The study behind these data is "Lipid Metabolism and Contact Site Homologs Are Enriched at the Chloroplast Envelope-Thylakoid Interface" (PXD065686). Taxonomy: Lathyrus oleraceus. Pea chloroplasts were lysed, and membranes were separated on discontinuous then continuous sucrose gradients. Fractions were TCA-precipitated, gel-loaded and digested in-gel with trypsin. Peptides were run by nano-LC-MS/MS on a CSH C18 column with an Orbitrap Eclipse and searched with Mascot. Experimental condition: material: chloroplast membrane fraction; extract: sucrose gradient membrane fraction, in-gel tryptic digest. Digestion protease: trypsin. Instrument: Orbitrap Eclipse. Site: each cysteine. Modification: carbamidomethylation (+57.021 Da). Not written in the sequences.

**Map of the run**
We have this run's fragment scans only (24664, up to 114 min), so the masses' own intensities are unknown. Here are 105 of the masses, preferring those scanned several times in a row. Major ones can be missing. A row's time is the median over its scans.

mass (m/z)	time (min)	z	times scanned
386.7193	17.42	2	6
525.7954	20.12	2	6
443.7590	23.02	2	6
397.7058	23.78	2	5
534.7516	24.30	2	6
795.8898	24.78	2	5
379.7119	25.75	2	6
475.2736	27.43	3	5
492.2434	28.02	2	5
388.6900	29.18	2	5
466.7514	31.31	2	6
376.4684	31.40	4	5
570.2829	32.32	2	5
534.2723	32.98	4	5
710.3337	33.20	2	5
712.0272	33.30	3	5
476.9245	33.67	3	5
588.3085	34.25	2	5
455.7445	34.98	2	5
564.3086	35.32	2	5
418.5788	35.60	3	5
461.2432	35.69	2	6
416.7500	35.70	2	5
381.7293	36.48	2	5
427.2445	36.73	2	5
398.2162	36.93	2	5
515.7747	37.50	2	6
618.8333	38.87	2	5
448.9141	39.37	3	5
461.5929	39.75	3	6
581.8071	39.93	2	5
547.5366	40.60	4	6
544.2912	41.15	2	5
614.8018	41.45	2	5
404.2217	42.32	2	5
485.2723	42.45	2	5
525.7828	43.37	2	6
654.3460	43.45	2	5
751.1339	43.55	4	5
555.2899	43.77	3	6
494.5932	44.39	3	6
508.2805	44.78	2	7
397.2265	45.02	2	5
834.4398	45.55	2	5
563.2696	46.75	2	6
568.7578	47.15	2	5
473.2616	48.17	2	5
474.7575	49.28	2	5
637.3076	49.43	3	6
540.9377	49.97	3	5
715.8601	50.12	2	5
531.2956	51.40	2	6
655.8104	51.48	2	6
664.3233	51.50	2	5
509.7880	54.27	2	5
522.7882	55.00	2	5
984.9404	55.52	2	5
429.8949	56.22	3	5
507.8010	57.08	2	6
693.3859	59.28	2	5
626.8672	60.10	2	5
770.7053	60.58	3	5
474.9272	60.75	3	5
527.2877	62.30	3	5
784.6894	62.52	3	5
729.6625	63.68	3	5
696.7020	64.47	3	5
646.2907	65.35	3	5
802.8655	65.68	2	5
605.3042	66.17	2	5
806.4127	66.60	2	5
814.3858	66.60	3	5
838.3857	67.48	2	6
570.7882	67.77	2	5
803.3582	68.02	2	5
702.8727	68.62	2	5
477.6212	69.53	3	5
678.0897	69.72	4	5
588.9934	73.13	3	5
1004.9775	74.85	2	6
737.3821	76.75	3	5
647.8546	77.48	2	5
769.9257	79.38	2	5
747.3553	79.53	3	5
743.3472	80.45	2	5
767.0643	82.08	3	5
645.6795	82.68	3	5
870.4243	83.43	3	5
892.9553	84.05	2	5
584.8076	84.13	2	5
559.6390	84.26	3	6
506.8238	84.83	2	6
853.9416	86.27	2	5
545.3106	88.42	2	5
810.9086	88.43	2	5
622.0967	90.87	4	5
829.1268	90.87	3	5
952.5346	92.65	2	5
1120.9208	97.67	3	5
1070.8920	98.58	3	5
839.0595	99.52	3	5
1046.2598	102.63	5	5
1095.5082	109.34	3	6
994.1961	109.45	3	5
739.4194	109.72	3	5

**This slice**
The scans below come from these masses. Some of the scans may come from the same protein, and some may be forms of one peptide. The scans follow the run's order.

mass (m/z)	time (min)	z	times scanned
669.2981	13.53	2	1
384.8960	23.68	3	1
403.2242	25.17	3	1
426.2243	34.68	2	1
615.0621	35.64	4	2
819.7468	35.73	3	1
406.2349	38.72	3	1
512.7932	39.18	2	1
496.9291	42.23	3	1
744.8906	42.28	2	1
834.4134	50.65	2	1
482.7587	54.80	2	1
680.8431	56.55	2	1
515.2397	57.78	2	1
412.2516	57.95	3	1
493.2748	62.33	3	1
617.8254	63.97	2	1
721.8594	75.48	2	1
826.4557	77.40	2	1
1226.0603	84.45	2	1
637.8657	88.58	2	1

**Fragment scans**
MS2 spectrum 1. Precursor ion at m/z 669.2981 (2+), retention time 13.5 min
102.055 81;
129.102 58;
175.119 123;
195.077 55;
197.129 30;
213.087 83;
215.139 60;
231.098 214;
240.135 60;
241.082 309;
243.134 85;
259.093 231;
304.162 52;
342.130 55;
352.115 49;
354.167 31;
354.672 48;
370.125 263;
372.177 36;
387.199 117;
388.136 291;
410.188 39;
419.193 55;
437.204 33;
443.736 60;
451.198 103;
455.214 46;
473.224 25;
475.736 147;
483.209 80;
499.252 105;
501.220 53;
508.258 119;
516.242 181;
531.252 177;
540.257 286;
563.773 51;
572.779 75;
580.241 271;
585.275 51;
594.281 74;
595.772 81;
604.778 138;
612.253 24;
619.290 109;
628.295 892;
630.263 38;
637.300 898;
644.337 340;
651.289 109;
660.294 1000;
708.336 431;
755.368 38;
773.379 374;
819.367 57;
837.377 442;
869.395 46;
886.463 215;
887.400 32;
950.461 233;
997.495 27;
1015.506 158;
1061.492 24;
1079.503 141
Peak annotations: 175.119 y1 +R; 304.162 y2 +E; 451.198 y3 +M[+15.9949]; 580.241 y4 +E; 708.336 y5 +K; 354.672 y5^2; 837.377 y6 +E; 419.193 y6^2; 950.461 y7 +L; 475.736 y7^2; 1079.503 y8 +E; 540.257 y8^2; 604.778 y9^2 +E; 259.093 b2 +EE; 388.136 b3 +E; 501.220 b4 +L; 630.263 b5 +E; 887.400 b7 +KE; 387.199 y3-64; 516.242 y4-64; 644.337 y5-64; 773.379 y6-64; 819.367 y6-18; 410.188 y6-18^2; 886.463 y7-64; 443.736 y7-64^2; 1015.506 y8-64; 1061.492 y8-18; 508.258 y8-64^2; 531.252 y8-18^2; 572.779 y9-64^2; 595.772 y9-18^2; 241.082 b2-18; 370.125 b3-18; 483.209 b4-18; 612.253 b5-18; 869.395 b7-18; 102.055 a1; 231.098 a2; 473.224 a4; 637.300 parent-64^2; 660.294 parent-18^2; 215.139 int(EL-28); 243.134 int(EL); 354.167 int(EEL-18); 372.177 int(EEL)
Call: EEELEKEM[+15.9949]ER
ID confidence: 99%
Could also be: none
Protein: ADP,ATP carrier protein (KIW84_077087, A0A9D4W1I7)

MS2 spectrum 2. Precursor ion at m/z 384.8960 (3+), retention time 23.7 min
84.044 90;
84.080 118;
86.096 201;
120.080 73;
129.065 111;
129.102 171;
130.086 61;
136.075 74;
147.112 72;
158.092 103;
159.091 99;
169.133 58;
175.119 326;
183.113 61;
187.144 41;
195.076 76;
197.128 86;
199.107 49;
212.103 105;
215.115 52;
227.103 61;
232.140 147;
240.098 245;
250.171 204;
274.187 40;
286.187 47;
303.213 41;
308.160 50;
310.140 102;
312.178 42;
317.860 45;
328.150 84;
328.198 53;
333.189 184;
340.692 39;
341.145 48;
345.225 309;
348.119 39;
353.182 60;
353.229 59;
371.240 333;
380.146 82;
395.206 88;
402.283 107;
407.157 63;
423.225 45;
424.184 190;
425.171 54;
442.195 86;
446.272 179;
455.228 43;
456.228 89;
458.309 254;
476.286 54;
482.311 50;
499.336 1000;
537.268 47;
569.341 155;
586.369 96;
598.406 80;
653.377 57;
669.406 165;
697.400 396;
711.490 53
Peak annotations: 147.112 y1 +K; 303.213 y2 +R; 402.283 y3 +V; 499.336 y4 +P; 250.171 y4^2; 598.406 y5 +V; 711.490 y6 +I; 212.103 b2 +NP; 341.145 b3 +E; 442.195 b4 +T; 129.102 y1-18; 130.086 y1-17; 286.187 y2-17; 482.311 y4-17; 195.076 b2-17; 424.184 b4-18; 425.171 b4-17; 537.268 b5-18; 310.140 int(PET-18); 328.150 int(PET); 353.229 int(PVR); 84.044 imm. E-18; 84.080 imm. K-17; 86.096 imm. L/I
Call: NPETIVPVRK
ID confidence: 99%
Could also be: none
Protein: Holliday junction resolvase moc1 (KIW84_056715, A0A9D4WZ27)

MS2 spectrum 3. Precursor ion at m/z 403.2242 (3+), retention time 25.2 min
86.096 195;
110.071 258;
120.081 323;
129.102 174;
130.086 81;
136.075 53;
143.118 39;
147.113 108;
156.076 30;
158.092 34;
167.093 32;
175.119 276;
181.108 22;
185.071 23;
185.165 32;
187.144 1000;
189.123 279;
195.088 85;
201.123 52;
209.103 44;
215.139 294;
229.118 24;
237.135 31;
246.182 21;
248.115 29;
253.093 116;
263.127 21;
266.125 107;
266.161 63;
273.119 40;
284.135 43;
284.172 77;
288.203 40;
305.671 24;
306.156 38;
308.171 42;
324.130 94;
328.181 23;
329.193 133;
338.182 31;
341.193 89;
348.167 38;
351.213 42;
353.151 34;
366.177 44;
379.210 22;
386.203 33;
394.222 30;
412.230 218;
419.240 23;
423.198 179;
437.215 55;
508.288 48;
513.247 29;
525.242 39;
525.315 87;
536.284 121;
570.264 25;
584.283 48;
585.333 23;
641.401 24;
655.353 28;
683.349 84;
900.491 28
Peak annotations: 147.113 y1 +K; 284.172 y2 +H; 341.193 y3 +G; 412.230 y4 +A; 525.315 y5 +L; 900.491 y8 +DLF; 308.171 b3 +VAH; 423.198 b4 +D; 536.284 b5 +L; 683.349 b6 +F; 129.102 y1-18; 130.086 y1-17; 266.161 y2-18; 394.222 y4-18; 508.288 y5-17; 655.353 y6-17; 328.181 y6-17^2; 143.118 a2; 266.125 int(AGH); 324.130 int(AHD); 366.177 int(HDL); 379.210 int(LAGH); 437.215 int(AHDL); 513.247 int(HDLF); 86.096 imm. L/I; 110.071 imm. H; 120.081 imm. F
Call: VAHDLFLAGHK
ID confidence: 99%
Could also be: none
Protein: Rhodanese domain-containing protein (KIW84_024407, A0A9D4YGF7)

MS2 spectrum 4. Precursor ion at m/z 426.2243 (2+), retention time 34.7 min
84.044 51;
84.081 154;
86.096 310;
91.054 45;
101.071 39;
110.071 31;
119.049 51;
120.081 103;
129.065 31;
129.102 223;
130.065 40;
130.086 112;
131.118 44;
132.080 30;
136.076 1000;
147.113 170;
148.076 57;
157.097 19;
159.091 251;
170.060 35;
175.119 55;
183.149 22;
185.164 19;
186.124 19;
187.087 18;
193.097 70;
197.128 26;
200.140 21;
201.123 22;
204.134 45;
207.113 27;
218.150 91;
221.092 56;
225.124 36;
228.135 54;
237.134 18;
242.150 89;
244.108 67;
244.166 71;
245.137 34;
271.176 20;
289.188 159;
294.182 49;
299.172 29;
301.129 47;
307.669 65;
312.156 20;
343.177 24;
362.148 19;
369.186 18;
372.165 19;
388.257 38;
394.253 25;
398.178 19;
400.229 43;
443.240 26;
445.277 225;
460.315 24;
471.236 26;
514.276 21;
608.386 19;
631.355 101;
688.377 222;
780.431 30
Peak annotations: 147.113 y1 +K; 218.150 y2 +A; 289.188 y3 +A; 388.257 y4 +V; 445.277 y5 +G; 631.355 y6 +W; 688.377 y7 +G; 221.092 b2 +YG; 129.102 y1-18; 130.086 y1-17; 200.140 y2-18; 201.123 y2-17; 271.176 y3-18; 307.669 y6-17^2; 193.097 a2; 157.097 int(GV); 228.135 int(GVA); 242.150 int(VAA); 244.108 int(GW); 299.172 int(GVAA); 301.129 int(GWG); 343.177 int(WGV); 84.081 imm. K-17; 136.076 imm. Y; 159.091 imm. W
Call: YGWGVAAK
ID confidence: 99%
Could also be: none
Protein: ADP,ATP carrier protein (KIW84_077087, A0A9D4W1I7)

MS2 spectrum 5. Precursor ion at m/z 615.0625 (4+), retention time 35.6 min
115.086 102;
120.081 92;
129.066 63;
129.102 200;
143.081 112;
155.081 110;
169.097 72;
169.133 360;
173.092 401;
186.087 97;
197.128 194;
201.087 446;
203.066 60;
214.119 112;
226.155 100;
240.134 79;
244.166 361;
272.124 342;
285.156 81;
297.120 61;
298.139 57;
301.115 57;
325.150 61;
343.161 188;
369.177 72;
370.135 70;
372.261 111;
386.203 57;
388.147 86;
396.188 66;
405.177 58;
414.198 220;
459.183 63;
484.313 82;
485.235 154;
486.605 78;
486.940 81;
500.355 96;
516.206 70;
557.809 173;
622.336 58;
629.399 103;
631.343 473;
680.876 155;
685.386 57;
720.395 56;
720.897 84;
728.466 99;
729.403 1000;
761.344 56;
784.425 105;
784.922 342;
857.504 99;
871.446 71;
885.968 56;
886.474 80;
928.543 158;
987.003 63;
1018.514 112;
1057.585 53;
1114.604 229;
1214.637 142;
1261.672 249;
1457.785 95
Peak annotations: 244.166 y2 +PK; 372.261 y3 +K; 500.355 y4 +K; 629.399 y5 +E; 728.466 y6 +V; 857.504 y7 +E; 928.543 y8 +A; 1057.585 y9 +E; 1114.604 y10 +G; 557.809 y10^2; 1261.672 y11 +F; 631.343 y11^2; 680.876 y12^2 +V; 729.403 y13^2 +P; 486.605 y13^3; 885.968 y16^2 +GQQ; 987.003 y18^2 +SD; 201.087 b2 +AE; 272.124 b3 +A; 343.161 b4 +A; 414.198 b5 +A; 485.235 b6 +A; 129.102 y1-18; 226.155 y2-18; 622.336 y11-18^2; 720.395 y13-18^2; 720.897 y13-17^2; 784.425 y14-18^2; 784.922 y14-17^2; 325.150 b4-18; 396.188 b5-18; 173.092 a2; 386.203 a5; 115.086 int(AA-28); 143.081 int(AA); 169.133 int(PV-28); 186.087 int(GQ); 197.128 int(PV); 203.066 int(SD); 214.119 int(AAA); 285.156 int(AAAA); 301.115 int(DGQ); 388.147 int(SDGQ); 405.177 int(FGEA); 120.081 imm. F; 486.940 y13^3+i; 886.474 y16^2+i
Call: AEAAAASDGQQPVFGEAEVEKKPK
ID confidence: 99%
Could also be: none
Protein: ADP,ATP carrier protein (KIW84_077087, A0A9D4W1I7)

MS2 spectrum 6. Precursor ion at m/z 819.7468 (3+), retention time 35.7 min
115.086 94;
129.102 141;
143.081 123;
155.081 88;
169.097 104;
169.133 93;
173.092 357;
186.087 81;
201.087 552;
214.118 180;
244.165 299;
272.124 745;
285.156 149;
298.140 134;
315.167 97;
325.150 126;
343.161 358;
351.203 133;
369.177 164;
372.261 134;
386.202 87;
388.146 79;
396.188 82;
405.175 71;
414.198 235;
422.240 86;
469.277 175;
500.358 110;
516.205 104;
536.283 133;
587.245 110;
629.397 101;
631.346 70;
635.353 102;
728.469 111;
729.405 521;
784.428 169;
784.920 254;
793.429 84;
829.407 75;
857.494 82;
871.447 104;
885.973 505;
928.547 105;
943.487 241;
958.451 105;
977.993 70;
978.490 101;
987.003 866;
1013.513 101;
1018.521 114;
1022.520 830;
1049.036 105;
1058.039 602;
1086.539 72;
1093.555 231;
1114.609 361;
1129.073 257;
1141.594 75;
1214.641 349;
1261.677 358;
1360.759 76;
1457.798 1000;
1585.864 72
The same neutral mass as scan 5, at another charge and at about the same time. Recurring here: scan 5's y6, y8, y10, y11, y11^2, y13^2, y16^2 and y18^2.
Peak annotations: 244.165 y2 +PK; 372.261 y3 +K; 500.358 y4 +K; 629.397 y5 +E; 728.469 y6 +V; 928.547 y8 +AE; 1114.609 y10 +GE; 1261.677 y11 +F; 631.346 y11^2; 1360.759 y12 +V; 1457.798 y13 +P; 729.405 y13^2; 1585.864 y14 +Q; 793.429 y14^2; 885.973 y16^2 +GQ; 943.487 y17^2 +D; 987.003 y18^2 +S; 1022.520 y19^2 +A; 1058.039 y20^2 +A; 1093.555 y21^2 +A; 1129.073 y22^2 +A; 201.087 b2 +AE; 272.124 b3 +A; 343.161 b4 +A; 414.198 b5 +A; 129.102 y1-18; 784.428 y14-18^2; 784.920 y14-17^2; 977.993 y18-18^2; 978.490 y18-17^2; 1013.513 y19-18^2; 1049.036 y20-18^2; 325.150 b4-18; 396.188 b5-18; 173.092 a2; 315.167 a4; 386.202 a5; 115.086 int(AA-28); 143.081 int(AA); 186.087 int(GQ); 214.118 int(AAA); 285.156 int(AAAA); 388.146 int(SDGQ); 405.175 int(FGEA)
Call: AEAAAASDGQQPVFGEAEVEKKPK
ID confidence: 99%
Could also be: none
Protein: ADP,ATP carrier protein (KIW84_077087, A0A9D4W1I7)

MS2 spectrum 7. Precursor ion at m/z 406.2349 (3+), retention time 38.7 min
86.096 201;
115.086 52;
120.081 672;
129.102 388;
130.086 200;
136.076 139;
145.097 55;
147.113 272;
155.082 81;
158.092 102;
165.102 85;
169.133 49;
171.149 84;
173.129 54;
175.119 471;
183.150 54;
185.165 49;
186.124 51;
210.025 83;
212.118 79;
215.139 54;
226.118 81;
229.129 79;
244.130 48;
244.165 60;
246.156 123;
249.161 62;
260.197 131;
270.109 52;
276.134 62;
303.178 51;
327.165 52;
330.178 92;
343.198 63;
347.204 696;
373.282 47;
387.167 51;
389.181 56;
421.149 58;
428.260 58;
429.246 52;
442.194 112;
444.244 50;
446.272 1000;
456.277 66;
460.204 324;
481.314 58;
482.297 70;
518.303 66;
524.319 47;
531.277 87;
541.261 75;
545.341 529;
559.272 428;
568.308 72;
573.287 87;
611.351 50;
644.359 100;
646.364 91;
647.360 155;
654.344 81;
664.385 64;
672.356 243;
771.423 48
Peak annotations: 175.119 y1 +R; 246.156 y2 +A; 347.204 y3 +T; 446.272 y4 +V; 545.341 y5 +V; 460.204 b4; 559.272 b5 +V; 672.356 b6 +L; 771.423 b7 +V; 158.092 y1-17; 229.129 y2-17; 330.178 y3-17; 165.102 y3-18^2; 428.260 y4-18; 429.246 y4-17; 327.165 b3-18; 442.194 b4-18; 541.261 b5-18; 654.344 b6-18; 531.277 a5; 644.359 a6; 244.130 int(KD); 343.198 int(KDV); 444.244 int(TKDV); 86.096 imm. L/I
Call: DTKDVLVVTAR
ID confidence: 99%
Could also be: none
Protein: a variant or close relative of ADP,ATP carrier protein (KIW84_077087, A0A9D4W1I7)

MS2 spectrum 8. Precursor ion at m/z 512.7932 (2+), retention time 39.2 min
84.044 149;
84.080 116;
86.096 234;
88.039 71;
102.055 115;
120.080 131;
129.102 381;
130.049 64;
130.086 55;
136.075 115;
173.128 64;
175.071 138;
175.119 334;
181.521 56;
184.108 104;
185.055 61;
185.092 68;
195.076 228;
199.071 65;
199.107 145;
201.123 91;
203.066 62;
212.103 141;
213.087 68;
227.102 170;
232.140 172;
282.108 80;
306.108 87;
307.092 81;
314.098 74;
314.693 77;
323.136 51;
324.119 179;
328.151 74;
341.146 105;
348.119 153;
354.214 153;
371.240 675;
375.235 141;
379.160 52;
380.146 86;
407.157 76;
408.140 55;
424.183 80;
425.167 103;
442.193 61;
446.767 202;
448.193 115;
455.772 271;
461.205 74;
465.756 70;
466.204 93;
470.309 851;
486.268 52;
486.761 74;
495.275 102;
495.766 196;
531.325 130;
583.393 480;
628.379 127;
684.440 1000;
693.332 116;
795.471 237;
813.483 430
Compared with scan 2, this peptide measures about 128.09 Da lighter. Shared peaks include that scan's b2, b3 and b4. Shifted by that mass: scan 2's y2 to 175.119 (y1 here), y4 to 371.240 (y3 here), y5 to 470.309 (y4 here), y6 to 583.393 (y5 here).
Peak annotations: 175.119 y1 +R; 371.240 y3 +PV; 470.309 y4 +V; 583.393 y5 +I; 684.440 y6 +T; 813.483 y7 +E; 455.772 y8^2 +P; 212.103 b2 +NP; 341.146 b3 +E; 442.193 b4 +T; 354.214 y3-17; 795.471 y7-18; 446.767 y8-18^2; 195.076 b2-17; 323.136 b3-18; 324.119 b3-17; 424.183 b4-18; 425.167 b4-17; 184.108 a2; 199.107 int(PE-28); 227.102 int(PE); 328.151 int(PET); 84.044 imm. E-18; 86.096 imm. L/I; 102.055 imm. E
Call: NPETIVPVR
ID confidence: 99%
Could also be: none
Protein: Holliday junction resolvase moc1 (KIW84_056715, A0A9D4WZ27)

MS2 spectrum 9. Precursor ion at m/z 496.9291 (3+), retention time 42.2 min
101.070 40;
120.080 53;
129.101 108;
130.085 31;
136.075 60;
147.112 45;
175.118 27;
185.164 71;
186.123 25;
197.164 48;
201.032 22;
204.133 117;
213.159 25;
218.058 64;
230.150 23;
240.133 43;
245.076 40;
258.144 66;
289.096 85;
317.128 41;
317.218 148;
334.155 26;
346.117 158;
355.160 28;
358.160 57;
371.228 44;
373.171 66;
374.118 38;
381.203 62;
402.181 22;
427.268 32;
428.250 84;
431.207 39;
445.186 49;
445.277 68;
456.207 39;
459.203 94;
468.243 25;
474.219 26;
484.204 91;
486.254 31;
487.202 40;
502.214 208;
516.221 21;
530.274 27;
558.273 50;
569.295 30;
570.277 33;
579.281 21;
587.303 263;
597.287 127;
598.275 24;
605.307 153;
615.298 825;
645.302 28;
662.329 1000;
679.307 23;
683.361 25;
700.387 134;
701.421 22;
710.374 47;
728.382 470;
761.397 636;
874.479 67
Peak annotations: 147.112 y1 +K; 204.133 y2 +G; 317.218 y3 +L; 445.277 y4 +Q; 605.307 y5 +C; 662.329 y6 +G; 761.397 y7 +V; 381.203 y7^2; 874.479 y8 +I; 258.144 b2 +KE; 373.171 b3 +D; 502.214 b4 +E; 615.298 b5 +I; 728.382 b6 +I; 129.101 y1-18; 130.085 y1-17; 186.123 y2-18; 427.268 y4-18; 428.250 y4-17; 645.302 y6-17; 240.133 b2-18; 355.160 b3-18; 484.204 b4-18; 597.287 b5-18; 598.275 b5-17; 710.374 b6-18; 230.150 a2; 474.219 a4; 587.303 a5; 700.387 a6; 185.164 int(IV-28); 213.159 int(IV); 218.058 int(GC); 245.076 int(ED); 289.096 int(CQ); 317.128 int(VGC); 346.117 int(GCQ); 358.160 int(DEI); 374.118 int(EDE); 402.181 int(CQL); 445.186 int(VGCQ); 459.203 int(GCQL); 487.202 int(EDEI); 101.070 imm. Q
Call: KEDEIIVGCQLGK
ID confidence: 98%
Could also be: none
Protein: Rhodanese domain-containing protein (KIW84_024407, A0A9D4YGF7)

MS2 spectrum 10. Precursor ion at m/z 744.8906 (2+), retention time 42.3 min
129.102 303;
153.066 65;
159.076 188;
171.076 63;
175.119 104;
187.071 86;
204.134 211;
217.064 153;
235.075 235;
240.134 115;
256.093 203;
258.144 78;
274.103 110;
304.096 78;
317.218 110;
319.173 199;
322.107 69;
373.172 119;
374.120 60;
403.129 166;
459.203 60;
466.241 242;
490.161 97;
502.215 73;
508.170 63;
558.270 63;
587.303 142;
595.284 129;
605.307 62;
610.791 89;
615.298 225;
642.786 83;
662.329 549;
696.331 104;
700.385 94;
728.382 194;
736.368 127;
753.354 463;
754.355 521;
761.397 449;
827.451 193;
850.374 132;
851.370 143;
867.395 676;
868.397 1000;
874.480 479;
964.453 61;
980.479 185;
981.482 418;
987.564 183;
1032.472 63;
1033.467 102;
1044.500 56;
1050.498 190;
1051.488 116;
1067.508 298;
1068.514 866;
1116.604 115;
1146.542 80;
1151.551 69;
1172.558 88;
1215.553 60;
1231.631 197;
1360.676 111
The same neutral mass as scan 9, at another charge and at about the same time. The peaks in common include that scan's b5, b6, y2, y3, y5, y6, y7 and y8.
Peak annotations: 204.134 y2 +GK; 317.218 y3 +L; 605.307 y5 +CQ; 662.329 y6 +G; 761.397 y7 +V; 874.480 y8 +I; 987.564 y9 +I; 1116.604 y10 +E; 1231.631 y11 +D; 1360.676 y12 +E; 258.144 b2 +KE; 373.172 b3 +D; 502.215 b4 +E; 615.298 b5 +I; 728.382 b6 +I; 827.451 b7 +V; 1044.500 b9 +GC; 1172.558 b10 +Q; 129.102 y1-18; 240.134 b2-18; 587.303 a5; 700.385 a6; 374.120 int(EDE); 459.203 int(GCQL)
Call: KEDEIIVGCQLGK
ID confidence: 99%
Could also be: none
Protein: Rhodanese domain-containing protein (KIW84_024407, A0A9D4YGF7)
Further peaks fit a co-eluting peptide: DASM[+15.9949]SLNGTEFGSR (2+, m/z 744.33): 175.119 y1; 187.071 b2; 274.103 b3; 319.173 y3; 466.241 y4; 508.170 b5; 595.284 y5; 696.331 y6; 753.354 y7; 867.395 y8; 980.479 y9; 1067.508 y10

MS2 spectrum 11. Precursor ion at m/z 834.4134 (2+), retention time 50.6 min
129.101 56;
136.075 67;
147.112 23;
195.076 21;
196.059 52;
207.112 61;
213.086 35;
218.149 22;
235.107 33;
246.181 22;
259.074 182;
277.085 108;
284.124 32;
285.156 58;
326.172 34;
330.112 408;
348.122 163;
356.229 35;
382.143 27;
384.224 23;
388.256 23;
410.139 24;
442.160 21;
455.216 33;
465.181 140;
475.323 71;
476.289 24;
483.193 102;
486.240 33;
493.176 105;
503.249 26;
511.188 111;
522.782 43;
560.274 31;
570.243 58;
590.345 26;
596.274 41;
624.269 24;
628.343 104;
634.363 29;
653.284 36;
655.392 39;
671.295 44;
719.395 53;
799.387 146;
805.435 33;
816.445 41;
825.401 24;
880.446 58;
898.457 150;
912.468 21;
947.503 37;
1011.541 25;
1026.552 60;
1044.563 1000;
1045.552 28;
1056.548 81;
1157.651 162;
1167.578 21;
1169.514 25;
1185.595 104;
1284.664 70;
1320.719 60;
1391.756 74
Peak annotations: 147.112 y1 +K; 246.181 y2 +V; 475.323 y4 +TK; 590.345 y5 +D; 719.395 y6 +E; 947.503 y8 +LD; 1044.563 y9 +P; 522.782 y9^2; 1157.651 y10 +I; 1320.719 y11 +Y; 1391.756 y12 +A; 277.085 b2 +EM[+15.9949]; 348.122 b3 +A; 511.188 b4 +Y; 624.269 b5 +I; 129.101 y1-18; 1026.552 y9-18; 213.086 b2-64; 259.074 b2-18; 284.124 b3-64; 330.112 b3-18; 493.176 b4-18; 560.274 b5-64; 483.193 a4; 596.274 a5; 825.401 parent-18^2; 207.112 int(AY-28); 235.107 int(AY); 326.172 int(PLD); 382.143 int(M[+15.9949]AY); 455.216 int(PLDE); 570.243 int(PLDED); 136.075 imm. Y
Call: EM[+15.9949]AYIPLDEDTKVK
ID confidence: 99%
Could also be: none
Protein: ADP,ATP carrier protein (KIW84_077087, A0A9D4W1I7)

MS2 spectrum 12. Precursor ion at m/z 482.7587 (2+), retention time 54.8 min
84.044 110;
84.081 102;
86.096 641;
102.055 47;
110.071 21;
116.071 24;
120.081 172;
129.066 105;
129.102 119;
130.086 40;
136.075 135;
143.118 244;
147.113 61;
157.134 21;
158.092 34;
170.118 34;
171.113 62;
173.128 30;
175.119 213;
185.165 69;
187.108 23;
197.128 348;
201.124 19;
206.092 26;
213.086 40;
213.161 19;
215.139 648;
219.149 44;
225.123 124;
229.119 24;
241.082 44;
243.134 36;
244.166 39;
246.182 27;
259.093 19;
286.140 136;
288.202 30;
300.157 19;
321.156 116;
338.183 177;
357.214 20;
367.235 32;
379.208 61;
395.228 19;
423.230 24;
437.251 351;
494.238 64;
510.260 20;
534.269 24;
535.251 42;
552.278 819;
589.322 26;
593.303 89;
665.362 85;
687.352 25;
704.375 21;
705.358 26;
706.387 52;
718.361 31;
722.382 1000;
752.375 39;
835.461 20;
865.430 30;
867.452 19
Peak annotations: 175.119 y1 +R; 338.183 y2 +Y; 437.251 y3 +V; 552.278 y4 +D; 665.362 y5 +L; 722.382 y6 +G; 835.461 y7 +I; 243.134 b2 +EI; 300.157 b3 +G; 158.092 y1-17; 321.156 y2-17; 534.269 y4-18; 535.251 y4-17; 704.375 y6-18; 705.358 y6-17; 225.123 b2-18; 395.228 b4-18; 510.260 b5-18; 102.055 a1; 215.139 a2; 143.118 int(IG-28); 171.113 int(IG); 201.124 int(LD-28); 229.119 int(LD); 286.140 int(GLD); 84.044 imm. E-18; 86.096 imm. L/I; 136.075 imm. Y
Call: EIGLDVYR
ID confidence: 99%
Could also be: none
Protein: Uncharacterized protein (KIW84_044373, A0A9D5AVB5)

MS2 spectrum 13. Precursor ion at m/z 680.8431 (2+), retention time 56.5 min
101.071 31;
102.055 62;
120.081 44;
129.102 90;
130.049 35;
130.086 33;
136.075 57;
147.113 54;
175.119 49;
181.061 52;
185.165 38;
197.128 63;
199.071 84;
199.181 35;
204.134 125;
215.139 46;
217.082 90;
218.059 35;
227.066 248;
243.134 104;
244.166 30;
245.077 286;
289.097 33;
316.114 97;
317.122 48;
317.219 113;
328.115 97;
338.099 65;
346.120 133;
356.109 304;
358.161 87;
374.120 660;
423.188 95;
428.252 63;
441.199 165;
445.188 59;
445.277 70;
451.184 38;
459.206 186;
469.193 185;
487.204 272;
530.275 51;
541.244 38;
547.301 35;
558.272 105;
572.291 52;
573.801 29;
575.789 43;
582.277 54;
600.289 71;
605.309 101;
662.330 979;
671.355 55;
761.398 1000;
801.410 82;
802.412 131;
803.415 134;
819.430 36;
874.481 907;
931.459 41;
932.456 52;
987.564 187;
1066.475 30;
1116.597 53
Against scan 9, the neutral mass is about 128.09 Da lighter. Shared peaks include scan 9's y1, y2, y3, y4, y5, y6, y7 and y8. Moved by the same mass: that scan's b3 to 245.077 (b2 here), b4 to 374.120 (b3 here), b5 to 487.204 (b4 here), b6 to 600.289 (b5 here).
Peak annotations: 147.113 y1 +K; 204.134 y2 +G; 317.219 y3 +L; 445.277 y4 +Q; 605.309 y5 +C; 662.330 y6 +G; 761.398 y7 +V; 874.481 y8 +I; 987.564 y9 +I; 245.077 b2 +ED; 374.120 b3 +E; 487.204 b4 +I; 600.289 b5 +I; 129.102 y1-18; 130.086 y1-17; 428.252 y4-17; 227.066 b2-18; 356.109 b3-18; 469.193 b4-18; 582.277 b5-18; 102.055 a1; 217.082 a2; 459.206 a4; 572.291 a5; 215.139 int(EI-28); 218.059 int(GC); 243.134 int(EI); 289.097 int(CQ); 346.120 int(GCQ); 358.161 int(DEI); 445.188 int(VGCQ); 101.071 imm. Q
Call: EDEIIVGCQLGK
ID confidence: 99%
Could also be: none
Protein: Rhodanese domain-containing protein (KIW84_024407, A0A9D4YGF7)

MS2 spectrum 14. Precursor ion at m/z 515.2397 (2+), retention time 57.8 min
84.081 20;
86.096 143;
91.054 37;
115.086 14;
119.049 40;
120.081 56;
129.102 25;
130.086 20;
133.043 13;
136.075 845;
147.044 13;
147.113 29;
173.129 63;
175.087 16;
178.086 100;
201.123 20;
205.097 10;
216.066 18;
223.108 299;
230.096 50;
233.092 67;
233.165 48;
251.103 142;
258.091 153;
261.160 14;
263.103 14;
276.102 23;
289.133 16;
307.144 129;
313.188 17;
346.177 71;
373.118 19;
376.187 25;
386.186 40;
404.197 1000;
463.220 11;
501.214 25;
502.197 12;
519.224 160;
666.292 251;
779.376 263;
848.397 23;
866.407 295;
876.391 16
Peak annotations: 147.113 y1 +K; 307.144 y2 +C; 404.197 y3 +P; 519.224 y4 +D; 666.292 y5 +F; 779.376 y6 +L; 866.407 y7 +S; 251.103 b2 +YS; 129.102 y1-18; 130.086 y1-17; 289.133 y2-18; 386.186 y3-18; 501.214 y4-18; 502.197 y4-17; 848.397 y7-18; 233.092 b2-18; 346.177 b3-18; 223.108 a2; 173.129 int(SL-28); 201.123 int(SL); 230.096 int(PC-28); 233.165 int(LF-28); 258.091 int(PC); 261.160 int(LF); 263.103 int(FD); 373.118 int(DPC); 376.187 int(LFD); 463.220 int(SLFD); 84.081 imm. K-17; 86.096 imm. L/I; 120.081 imm. F; 133.043 imm. C(cam); 136.075 imm. Y
Call: YSLFDPCK
ID confidence: 99%
Could also be: none
Protein: ADP,ATP carrier protein (KIW84_077087, A0A9D4W1I7)

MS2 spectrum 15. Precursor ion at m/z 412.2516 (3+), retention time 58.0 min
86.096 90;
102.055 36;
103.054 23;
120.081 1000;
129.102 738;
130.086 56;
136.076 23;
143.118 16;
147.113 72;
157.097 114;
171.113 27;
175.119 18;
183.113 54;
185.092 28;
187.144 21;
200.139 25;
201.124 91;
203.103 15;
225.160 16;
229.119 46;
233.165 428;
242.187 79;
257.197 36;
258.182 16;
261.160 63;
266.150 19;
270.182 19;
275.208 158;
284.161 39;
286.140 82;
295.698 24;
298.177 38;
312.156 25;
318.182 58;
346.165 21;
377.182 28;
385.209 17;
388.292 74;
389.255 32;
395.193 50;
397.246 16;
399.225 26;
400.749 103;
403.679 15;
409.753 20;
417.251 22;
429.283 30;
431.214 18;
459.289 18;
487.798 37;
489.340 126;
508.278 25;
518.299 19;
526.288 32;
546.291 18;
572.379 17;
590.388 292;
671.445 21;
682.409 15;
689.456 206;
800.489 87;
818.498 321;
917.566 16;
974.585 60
Peak annotations: 147.113 y1 +K; 275.208 y2 +K; 388.292 y3 +L; 489.340 y4 +T; 590.388 y5 +T; 295.698 y5^2; 689.456 y6 +V; 818.498 y7 +E; 409.753 y7^2; 917.566 y8 +V; 459.289 y8^2; 974.585 y9 +G; 487.798 y9^2; 261.160 b2 +FL; 318.182 b3 +G; 417.251 b4 +V; 546.291 b5 +E; 129.102 y1-18; 130.086 y1-17; 257.197 y2-18; 258.182 y2-17; 572.379 y5-18; 671.445 y6-18; 800.489 y7-18; 400.749 y7-18^2; 233.165 a2; 389.255 a4; 518.299 a5; 143.118 int(LG-28); 157.097 int(GV); 171.113 int(LG); 183.113 int(VT-18); 185.092 int(TT-18); 201.124 int(VT); 203.103 int(TT); 229.119 int(VE); 242.187 int(LK); 270.182 int(LGV); 286.140 int(GVE); 385.209 int(GVEV); 399.225 int(LGVE); 431.214 int(EVTT); 86.096 imm. L/I; 102.055 imm. E; 120.081 imm. F
Call: FLGVEVTTLKK
ID confidence: 99%
Could also be: none
Protein: a variant or close relative of ADP,ATP carrier protein (KIW84_077087, A0A9D4W1I7)

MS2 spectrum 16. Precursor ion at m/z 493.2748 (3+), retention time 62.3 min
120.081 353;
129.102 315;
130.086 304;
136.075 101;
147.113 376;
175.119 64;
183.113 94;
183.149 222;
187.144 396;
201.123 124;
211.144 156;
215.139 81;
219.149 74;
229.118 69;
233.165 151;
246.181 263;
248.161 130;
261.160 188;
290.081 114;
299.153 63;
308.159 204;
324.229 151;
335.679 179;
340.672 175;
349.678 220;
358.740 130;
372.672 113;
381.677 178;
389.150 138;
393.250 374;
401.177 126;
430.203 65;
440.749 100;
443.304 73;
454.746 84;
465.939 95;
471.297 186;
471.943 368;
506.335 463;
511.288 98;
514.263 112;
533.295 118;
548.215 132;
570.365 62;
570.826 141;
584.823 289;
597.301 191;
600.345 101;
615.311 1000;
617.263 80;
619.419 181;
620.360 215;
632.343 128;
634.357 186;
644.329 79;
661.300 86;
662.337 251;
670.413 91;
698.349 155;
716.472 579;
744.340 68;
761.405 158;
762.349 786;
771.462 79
Peak annotations: 147.113 y1 +K; 246.181 y2 +V; 393.250 y3 +F; 506.335 y4 +I; 619.419 y5 +L; 716.472 y6 +P; 358.740 y6^2; 632.343 y10^2; 215.139 b2 +TL; 615.311 b5 +RED; 308.159 b5^2; 762.349 b6 +M[+15.9949]; 381.677 b6^2; 430.203 b7^2 +P; 129.102 y1-18; 130.086 y1-17; 600.345 y10-64^2; 597.301 b5-18; 299.153 b5-18^2; 698.349 b6-64; 744.340 b6-18; 372.672 b6-18^2; 187.144 a2; 471.943 parent-64^3; 183.149 int(PL-28); 211.144 int(PL); 233.165 int(IF-28); 261.160 int(IF); 324.229 int(PLI); 401.177 int(RED); 471.297 int(PLIF); 514.263 int(LRED); 548.215 int(REDM[+15.9949]); 570.365 int(PLIFV); 120.081 imm. F
Call: TLREDM[+15.9949]PLIFVK
ID confidence: 99%
Could also be: none
Protein: Uncharacterized protein (KIW84_044373, A0A9D5AVB5)

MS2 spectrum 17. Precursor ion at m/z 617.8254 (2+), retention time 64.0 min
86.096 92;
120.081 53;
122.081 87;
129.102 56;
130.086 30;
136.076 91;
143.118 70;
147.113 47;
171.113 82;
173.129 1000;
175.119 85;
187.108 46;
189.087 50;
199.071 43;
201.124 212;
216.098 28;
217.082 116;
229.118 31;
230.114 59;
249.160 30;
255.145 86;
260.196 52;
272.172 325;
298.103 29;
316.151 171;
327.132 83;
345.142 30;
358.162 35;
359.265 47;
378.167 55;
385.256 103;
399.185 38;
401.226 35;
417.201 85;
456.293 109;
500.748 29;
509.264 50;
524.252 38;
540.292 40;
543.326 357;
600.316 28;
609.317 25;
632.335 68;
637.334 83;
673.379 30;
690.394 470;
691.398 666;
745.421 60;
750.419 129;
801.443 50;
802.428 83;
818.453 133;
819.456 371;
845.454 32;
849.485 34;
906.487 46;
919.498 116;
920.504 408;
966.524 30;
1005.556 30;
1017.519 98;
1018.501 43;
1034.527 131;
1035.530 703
Peak annotations: 175.119 y1 +R; 272.172 y2 +P; 385.256 y3 +L; 456.293 y4 +A; 543.326 y5 +S; 690.394 y6 +F; 818.453 y7 +Q; 919.498 y8 +T; 1034.527 y9 +D; 201.124 b2 +SL; 316.151 b3 +D; 417.201 b4 +T; 255.145 y2-17; 399.185 b4-18; 173.129 a2; 609.317 parent-17^2; 189.087 int(DT-28); 199.071 int(DT-18); 217.082 int(DT); 229.118 int(LD); 230.114 int(TQ); 327.132 int(DTQ-18); 345.142 int(DTQ); 86.096 imm. L/I; 120.081 imm. F
Call: SLDTQFSALPR
ID confidence: 99%
Could also be: none
Protein: a variant or close relative of ADP,ATP carrier protein (KIW84_077087, A0A9D4W1I7)

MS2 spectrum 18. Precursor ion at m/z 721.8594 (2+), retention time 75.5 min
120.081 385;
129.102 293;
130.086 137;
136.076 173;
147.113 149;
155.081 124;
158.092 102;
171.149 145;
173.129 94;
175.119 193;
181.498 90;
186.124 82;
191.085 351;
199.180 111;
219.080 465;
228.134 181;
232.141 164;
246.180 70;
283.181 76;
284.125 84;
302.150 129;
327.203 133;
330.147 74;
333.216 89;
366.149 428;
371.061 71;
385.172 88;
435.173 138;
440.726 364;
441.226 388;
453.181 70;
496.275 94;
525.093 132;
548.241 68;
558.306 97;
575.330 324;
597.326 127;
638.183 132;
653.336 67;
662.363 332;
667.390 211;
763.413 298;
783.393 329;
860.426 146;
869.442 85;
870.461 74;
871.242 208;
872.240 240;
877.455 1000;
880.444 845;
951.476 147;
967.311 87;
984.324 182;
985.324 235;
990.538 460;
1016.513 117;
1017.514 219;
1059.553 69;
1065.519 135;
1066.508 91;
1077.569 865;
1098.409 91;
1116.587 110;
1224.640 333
Peak annotations: 175.119 y1 +R; 232.141 y2 +G; 575.330 y5 +PFV; 662.363 y6 +S; 763.413 y7 +T; 877.455 y8 +N; 990.538 y9 +I; 1077.569 y10 +S; 1224.640 y11 +F; 219.080 b2 +M[+15.9949]A; 366.149 b3 +F; 453.181 b4 +S; 158.092 y1-17; 558.306 y5-17; 860.426 y8-17; 1059.553 y10-18; 155.081 b2-64; 302.150 b3-64; 435.173 b4-18; 191.085 a2; 228.134 int(IN); 120.081 imm. F
Call: M[+15.9949]AFSINTSPFVGR
ID confidence: 99%
Could also be: none
Protein: Elongation factor TypA-like svr3 (KIW84_062846, A0A9D4W8I3)

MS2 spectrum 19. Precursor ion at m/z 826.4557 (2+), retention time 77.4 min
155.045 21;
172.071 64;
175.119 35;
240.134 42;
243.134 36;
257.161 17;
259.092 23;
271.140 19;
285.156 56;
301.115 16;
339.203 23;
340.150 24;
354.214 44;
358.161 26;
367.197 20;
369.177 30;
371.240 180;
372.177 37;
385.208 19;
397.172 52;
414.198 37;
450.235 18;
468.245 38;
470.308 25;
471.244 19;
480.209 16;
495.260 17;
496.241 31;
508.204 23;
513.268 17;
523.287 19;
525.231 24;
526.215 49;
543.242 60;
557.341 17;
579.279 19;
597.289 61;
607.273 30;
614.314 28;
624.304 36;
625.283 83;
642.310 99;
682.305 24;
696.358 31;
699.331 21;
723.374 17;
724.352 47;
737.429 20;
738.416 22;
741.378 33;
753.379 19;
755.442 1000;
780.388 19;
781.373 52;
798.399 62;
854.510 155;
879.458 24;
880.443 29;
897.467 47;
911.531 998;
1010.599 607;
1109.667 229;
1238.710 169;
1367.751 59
Peak annotations: 175.119 y1 +R; 371.240 y3 +PV; 470.308 y4 +V; 557.341 y5 +S; 755.442 y7 +PT; 854.510 y8 +V; 911.531 y9 +G; 1010.599 y10 +V; 1109.667 y11 +V; 1238.710 y12 +E; 1367.751 y13 +E; 172.071 b2 +GN; 285.156 b3 +L; 414.198 b4 +E; 543.242 b5 +E; 642.310 b6 +V; 741.378 b7 +V; 798.399 b8 +G; 897.467 b9 +V; 354.214 y3-17; 737.429 y7-18; 738.416 y7-17; 155.045 b2-17; 397.172 b4-17; 525.231 b5-18; 526.215 b5-17; 624.304 b6-18; 625.283 b6-17; 723.374 b7-18; 724.352 b7-17; 780.388 b8-18; 781.373 b8-17; 879.458 b9-18; 880.443 b9-17; 257.161 a3; 614.314 a6; 243.134 int(LE); 259.092 int(EE); 340.150 int(EEV-18); 358.161 int(EEV); 372.177 int(LEE); 385.208 int(EVVG); 471.244 int(LEEV)
Call: GNLEEVVGVPTSVPVR
ID confidence: 99%
Could also be: none
Protein: Rhodanese domain-containing protein (KIW84_024407, A0A9D4YGF7)

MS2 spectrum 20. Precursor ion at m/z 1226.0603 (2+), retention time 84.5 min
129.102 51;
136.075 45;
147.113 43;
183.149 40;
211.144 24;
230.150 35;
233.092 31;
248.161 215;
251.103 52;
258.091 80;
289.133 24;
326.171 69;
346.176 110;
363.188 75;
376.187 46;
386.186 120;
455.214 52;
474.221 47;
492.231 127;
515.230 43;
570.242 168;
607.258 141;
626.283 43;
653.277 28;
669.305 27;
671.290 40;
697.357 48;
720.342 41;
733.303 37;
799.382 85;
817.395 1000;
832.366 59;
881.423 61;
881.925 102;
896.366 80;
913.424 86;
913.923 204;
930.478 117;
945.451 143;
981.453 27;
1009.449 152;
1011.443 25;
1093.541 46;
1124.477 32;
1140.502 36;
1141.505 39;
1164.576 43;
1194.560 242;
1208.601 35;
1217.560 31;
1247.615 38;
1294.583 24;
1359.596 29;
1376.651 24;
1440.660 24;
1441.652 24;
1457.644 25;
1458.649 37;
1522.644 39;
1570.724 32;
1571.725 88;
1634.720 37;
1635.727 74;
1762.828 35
Peak annotations: 147.113 y1 +K; 248.161 y2 +T; 363.188 y3 +D; 492.231 y4 +E; 607.258 y5 +D; 720.342 y6 +L; 817.395 y7 +P; 930.478 y8 +I; 1093.541 y9 +Y; 1164.576 y10 +A; 1440.660 y12 +EM[+15.9949]; 913.424 y15^2 +PCK; 251.103 b2 +YS; 626.283 b5 +LFD; 1140.502 b9; 1634.720 b13; 129.102 y1-18; 230.150 y2-18; 474.221 y4-18; 799.382 y7-18; 1247.615 y11-64; 1294.583 y11-17; 1376.651 y12-64; 881.423 y15-64^2; 233.092 b2-18; 346.176 b3-18; 1457.644 b12-64; 1570.724 b13-64; 913.923 b15-18^2; 183.149 int(IP-28); 211.144 int(IP); 258.091 int(PC); 289.133 int(CK); 326.171 int(PLD); 376.187 int(LFD); 386.186 int(PCK); 455.214 int(PLDE); 515.230 int(PCKE); 570.242 int(PLDED); 671.290 int(PLDEDT); 733.303 int(PCKEM[+15.9949]A); 136.075 imm. Y; 881.925 y15-64^2+i; 1141.505 b9+i; 1441.652 y12+i; 1458.649 b12-64+i
Call: YSLFDPCKEM[+15.9949]AYIPLDEDTK
ID confidence: 99%
Could also be: none
Protein: ADP,ATP carrier protein (KIW84_077087, A0A9D4W1I7)

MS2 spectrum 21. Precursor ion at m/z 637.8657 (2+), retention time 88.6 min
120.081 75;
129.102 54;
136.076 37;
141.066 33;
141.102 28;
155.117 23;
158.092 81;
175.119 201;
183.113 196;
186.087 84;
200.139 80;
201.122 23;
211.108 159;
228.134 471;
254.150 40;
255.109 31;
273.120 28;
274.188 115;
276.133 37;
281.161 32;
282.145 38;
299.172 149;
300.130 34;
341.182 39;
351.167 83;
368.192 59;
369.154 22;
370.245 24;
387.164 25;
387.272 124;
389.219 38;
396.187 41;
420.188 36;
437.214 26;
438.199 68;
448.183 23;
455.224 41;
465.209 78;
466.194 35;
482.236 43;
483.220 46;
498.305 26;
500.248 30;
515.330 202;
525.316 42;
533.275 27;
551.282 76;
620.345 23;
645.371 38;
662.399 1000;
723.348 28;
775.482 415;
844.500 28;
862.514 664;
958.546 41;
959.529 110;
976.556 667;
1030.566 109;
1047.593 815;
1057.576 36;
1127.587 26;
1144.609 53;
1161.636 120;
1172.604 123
Peak annotations: 175.119 y1 +R; 274.188 y2 +V; 387.272 y3 +L; 515.330 y4 +Q; 662.399 y5 +F; 775.482 y6 +I; 862.514 y7 +S; 976.556 y8 +N; 1047.593 y9 +A; 1161.636 y10 +N; 228.134 b2 +LN; 299.172 b3 +A; 500.248 b5 +NS; 158.092 y1-17; 370.245 y3-17; 498.305 y4-17; 645.371 y5-17; 844.500 y7-18; 958.546 y8-18; 959.529 y8-17; 1030.566 y9-17; 1144.609 y10-17; 211.108 b2-17; 281.161 b3-18; 282.145 b3-17; 396.187 b4-17; 482.236 b5-18; 483.220 b5-17; 200.139 a2; 183.113 int(SI-18); 186.087 int(NA); 201.122 int(SI); 255.109 int(ANS-18); 273.120 int(ANS); 276.133 int(FQ); 300.130 int(NAN); 387.164 int(NANS); 389.219 int(IFQ); 120.081 imm. F
Call: LNANSIFQLVR
ID confidence: 99%
Could also be: none
Protein: Holliday junction resolvase moc1 (KIW84_056715, A0A9D4WZ27)

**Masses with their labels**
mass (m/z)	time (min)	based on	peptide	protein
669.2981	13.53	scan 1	EEELEKEM[+15.9949]ER	ADP,ATP carrier protein (A0A9D4W1I7)
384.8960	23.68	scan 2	NPETIVPVRK	Holliday junction resolvase moc1 (A0A9D4WZ27)
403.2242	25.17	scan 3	VAHDLFLAGHK	Rhodanese domain-containing protein (A0A9D4YGF7)
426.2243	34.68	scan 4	YGWGVAAK	ADP,ATP carrier protein (A0A9D4W1I7)
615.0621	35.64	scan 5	AEAAAASDGQQPVFGEAEVEKKPK	ADP,ATP carrier protein (A0A9D4W1I7)
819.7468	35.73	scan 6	AEAAAASDGQQPVFGEAEVEKKPK	ADP,ATP carrier protein (A0A9D4W1I7)
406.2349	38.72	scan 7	DTKDVLVVTAR	a variant or close relative of ADP,ATP carrier protein (A0A9D4W1I7)
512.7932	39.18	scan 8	NPETIVPVR	Holliday junction resolvase moc1 (A0A9D4WZ27)
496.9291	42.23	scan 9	KEDEIIVGCQLGK	Rhodanese domain-containing protein (A0A9D4YGF7)
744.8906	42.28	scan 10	KEDEIIVGCQLGK	Rhodanese domain-containing protein (A0A9D4YGF7)
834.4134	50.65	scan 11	EM[+15.9949]AYIPLDEDTKVK	ADP,ATP carrier protein (A0A9D4W1I7)
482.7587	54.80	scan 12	EIGLDVYR	Uncharacterized protein (A0A9D5AVB5)
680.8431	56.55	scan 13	EDEIIVGCQLGK	Rhodanese domain-containing protein (A0A9D4YGF7)
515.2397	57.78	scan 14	YSLFDPCK	ADP,ATP carrier protein (A0A9D4W1I7)
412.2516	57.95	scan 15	FLGVEVTTLKK	a variant or close relative of ADP,ATP carrier protein (A0A9D4W1I7)
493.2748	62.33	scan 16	TLREDM[+15.9949]PLIFVK	Uncharacterized protein (A0A9D5AVB5)
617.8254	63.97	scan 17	SLDTQFSALPR	a variant or close relative of ADP,ATP carrier protein (A0A9D4W1I7)
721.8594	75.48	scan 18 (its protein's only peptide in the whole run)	M[+15.9949]AFSINTSPFVGR	Elongation factor TypA-like svr3 (A0A9D4W8I3) (rests on one peptide)
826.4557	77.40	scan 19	GNLEEVVGVPTSVPVR	Rhodanese domain-containing protein (A0A9D4YGF7)
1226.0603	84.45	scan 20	YSLFDPCKEM[+15.9949]AYIPLDEDTK	ADP,ATP carrier protein (A0A9D4W1I7)
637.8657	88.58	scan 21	LNANSIFQLVR	Holliday junction resolvase moc1 (A0A9D4WZ27)

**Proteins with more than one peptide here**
- Scans 1, 4, 5, 6, 7, 11, 14, 15, 17 and 20: 9 peptides of ADP,ATP carrier protein (KIW84_077087, A0A9D4W1I7) or of its close relatives.
- Scans 2, 8 and 21: 3 peptides of Holliday junction resolvase moc1 (KIW84_056715, A0A9D4WZ27). These scans cover residues 49-58 and 142-152 of its 275 residues.
- Scans 3, 9, 10, 13 and 19: 4 peptides of Rhodanese domain-containing protein (KIW84_024407, A0A9D4YGF7). These scans cover residues 64-90 and 137-149 of its 198 residues.
- Scans 12 and 16: 2 peptides of Uncharacterized protein (KIW84_044373, A0A9D5AVB5). These scans cover residues 87-98 and 141-148 of its 271 residues.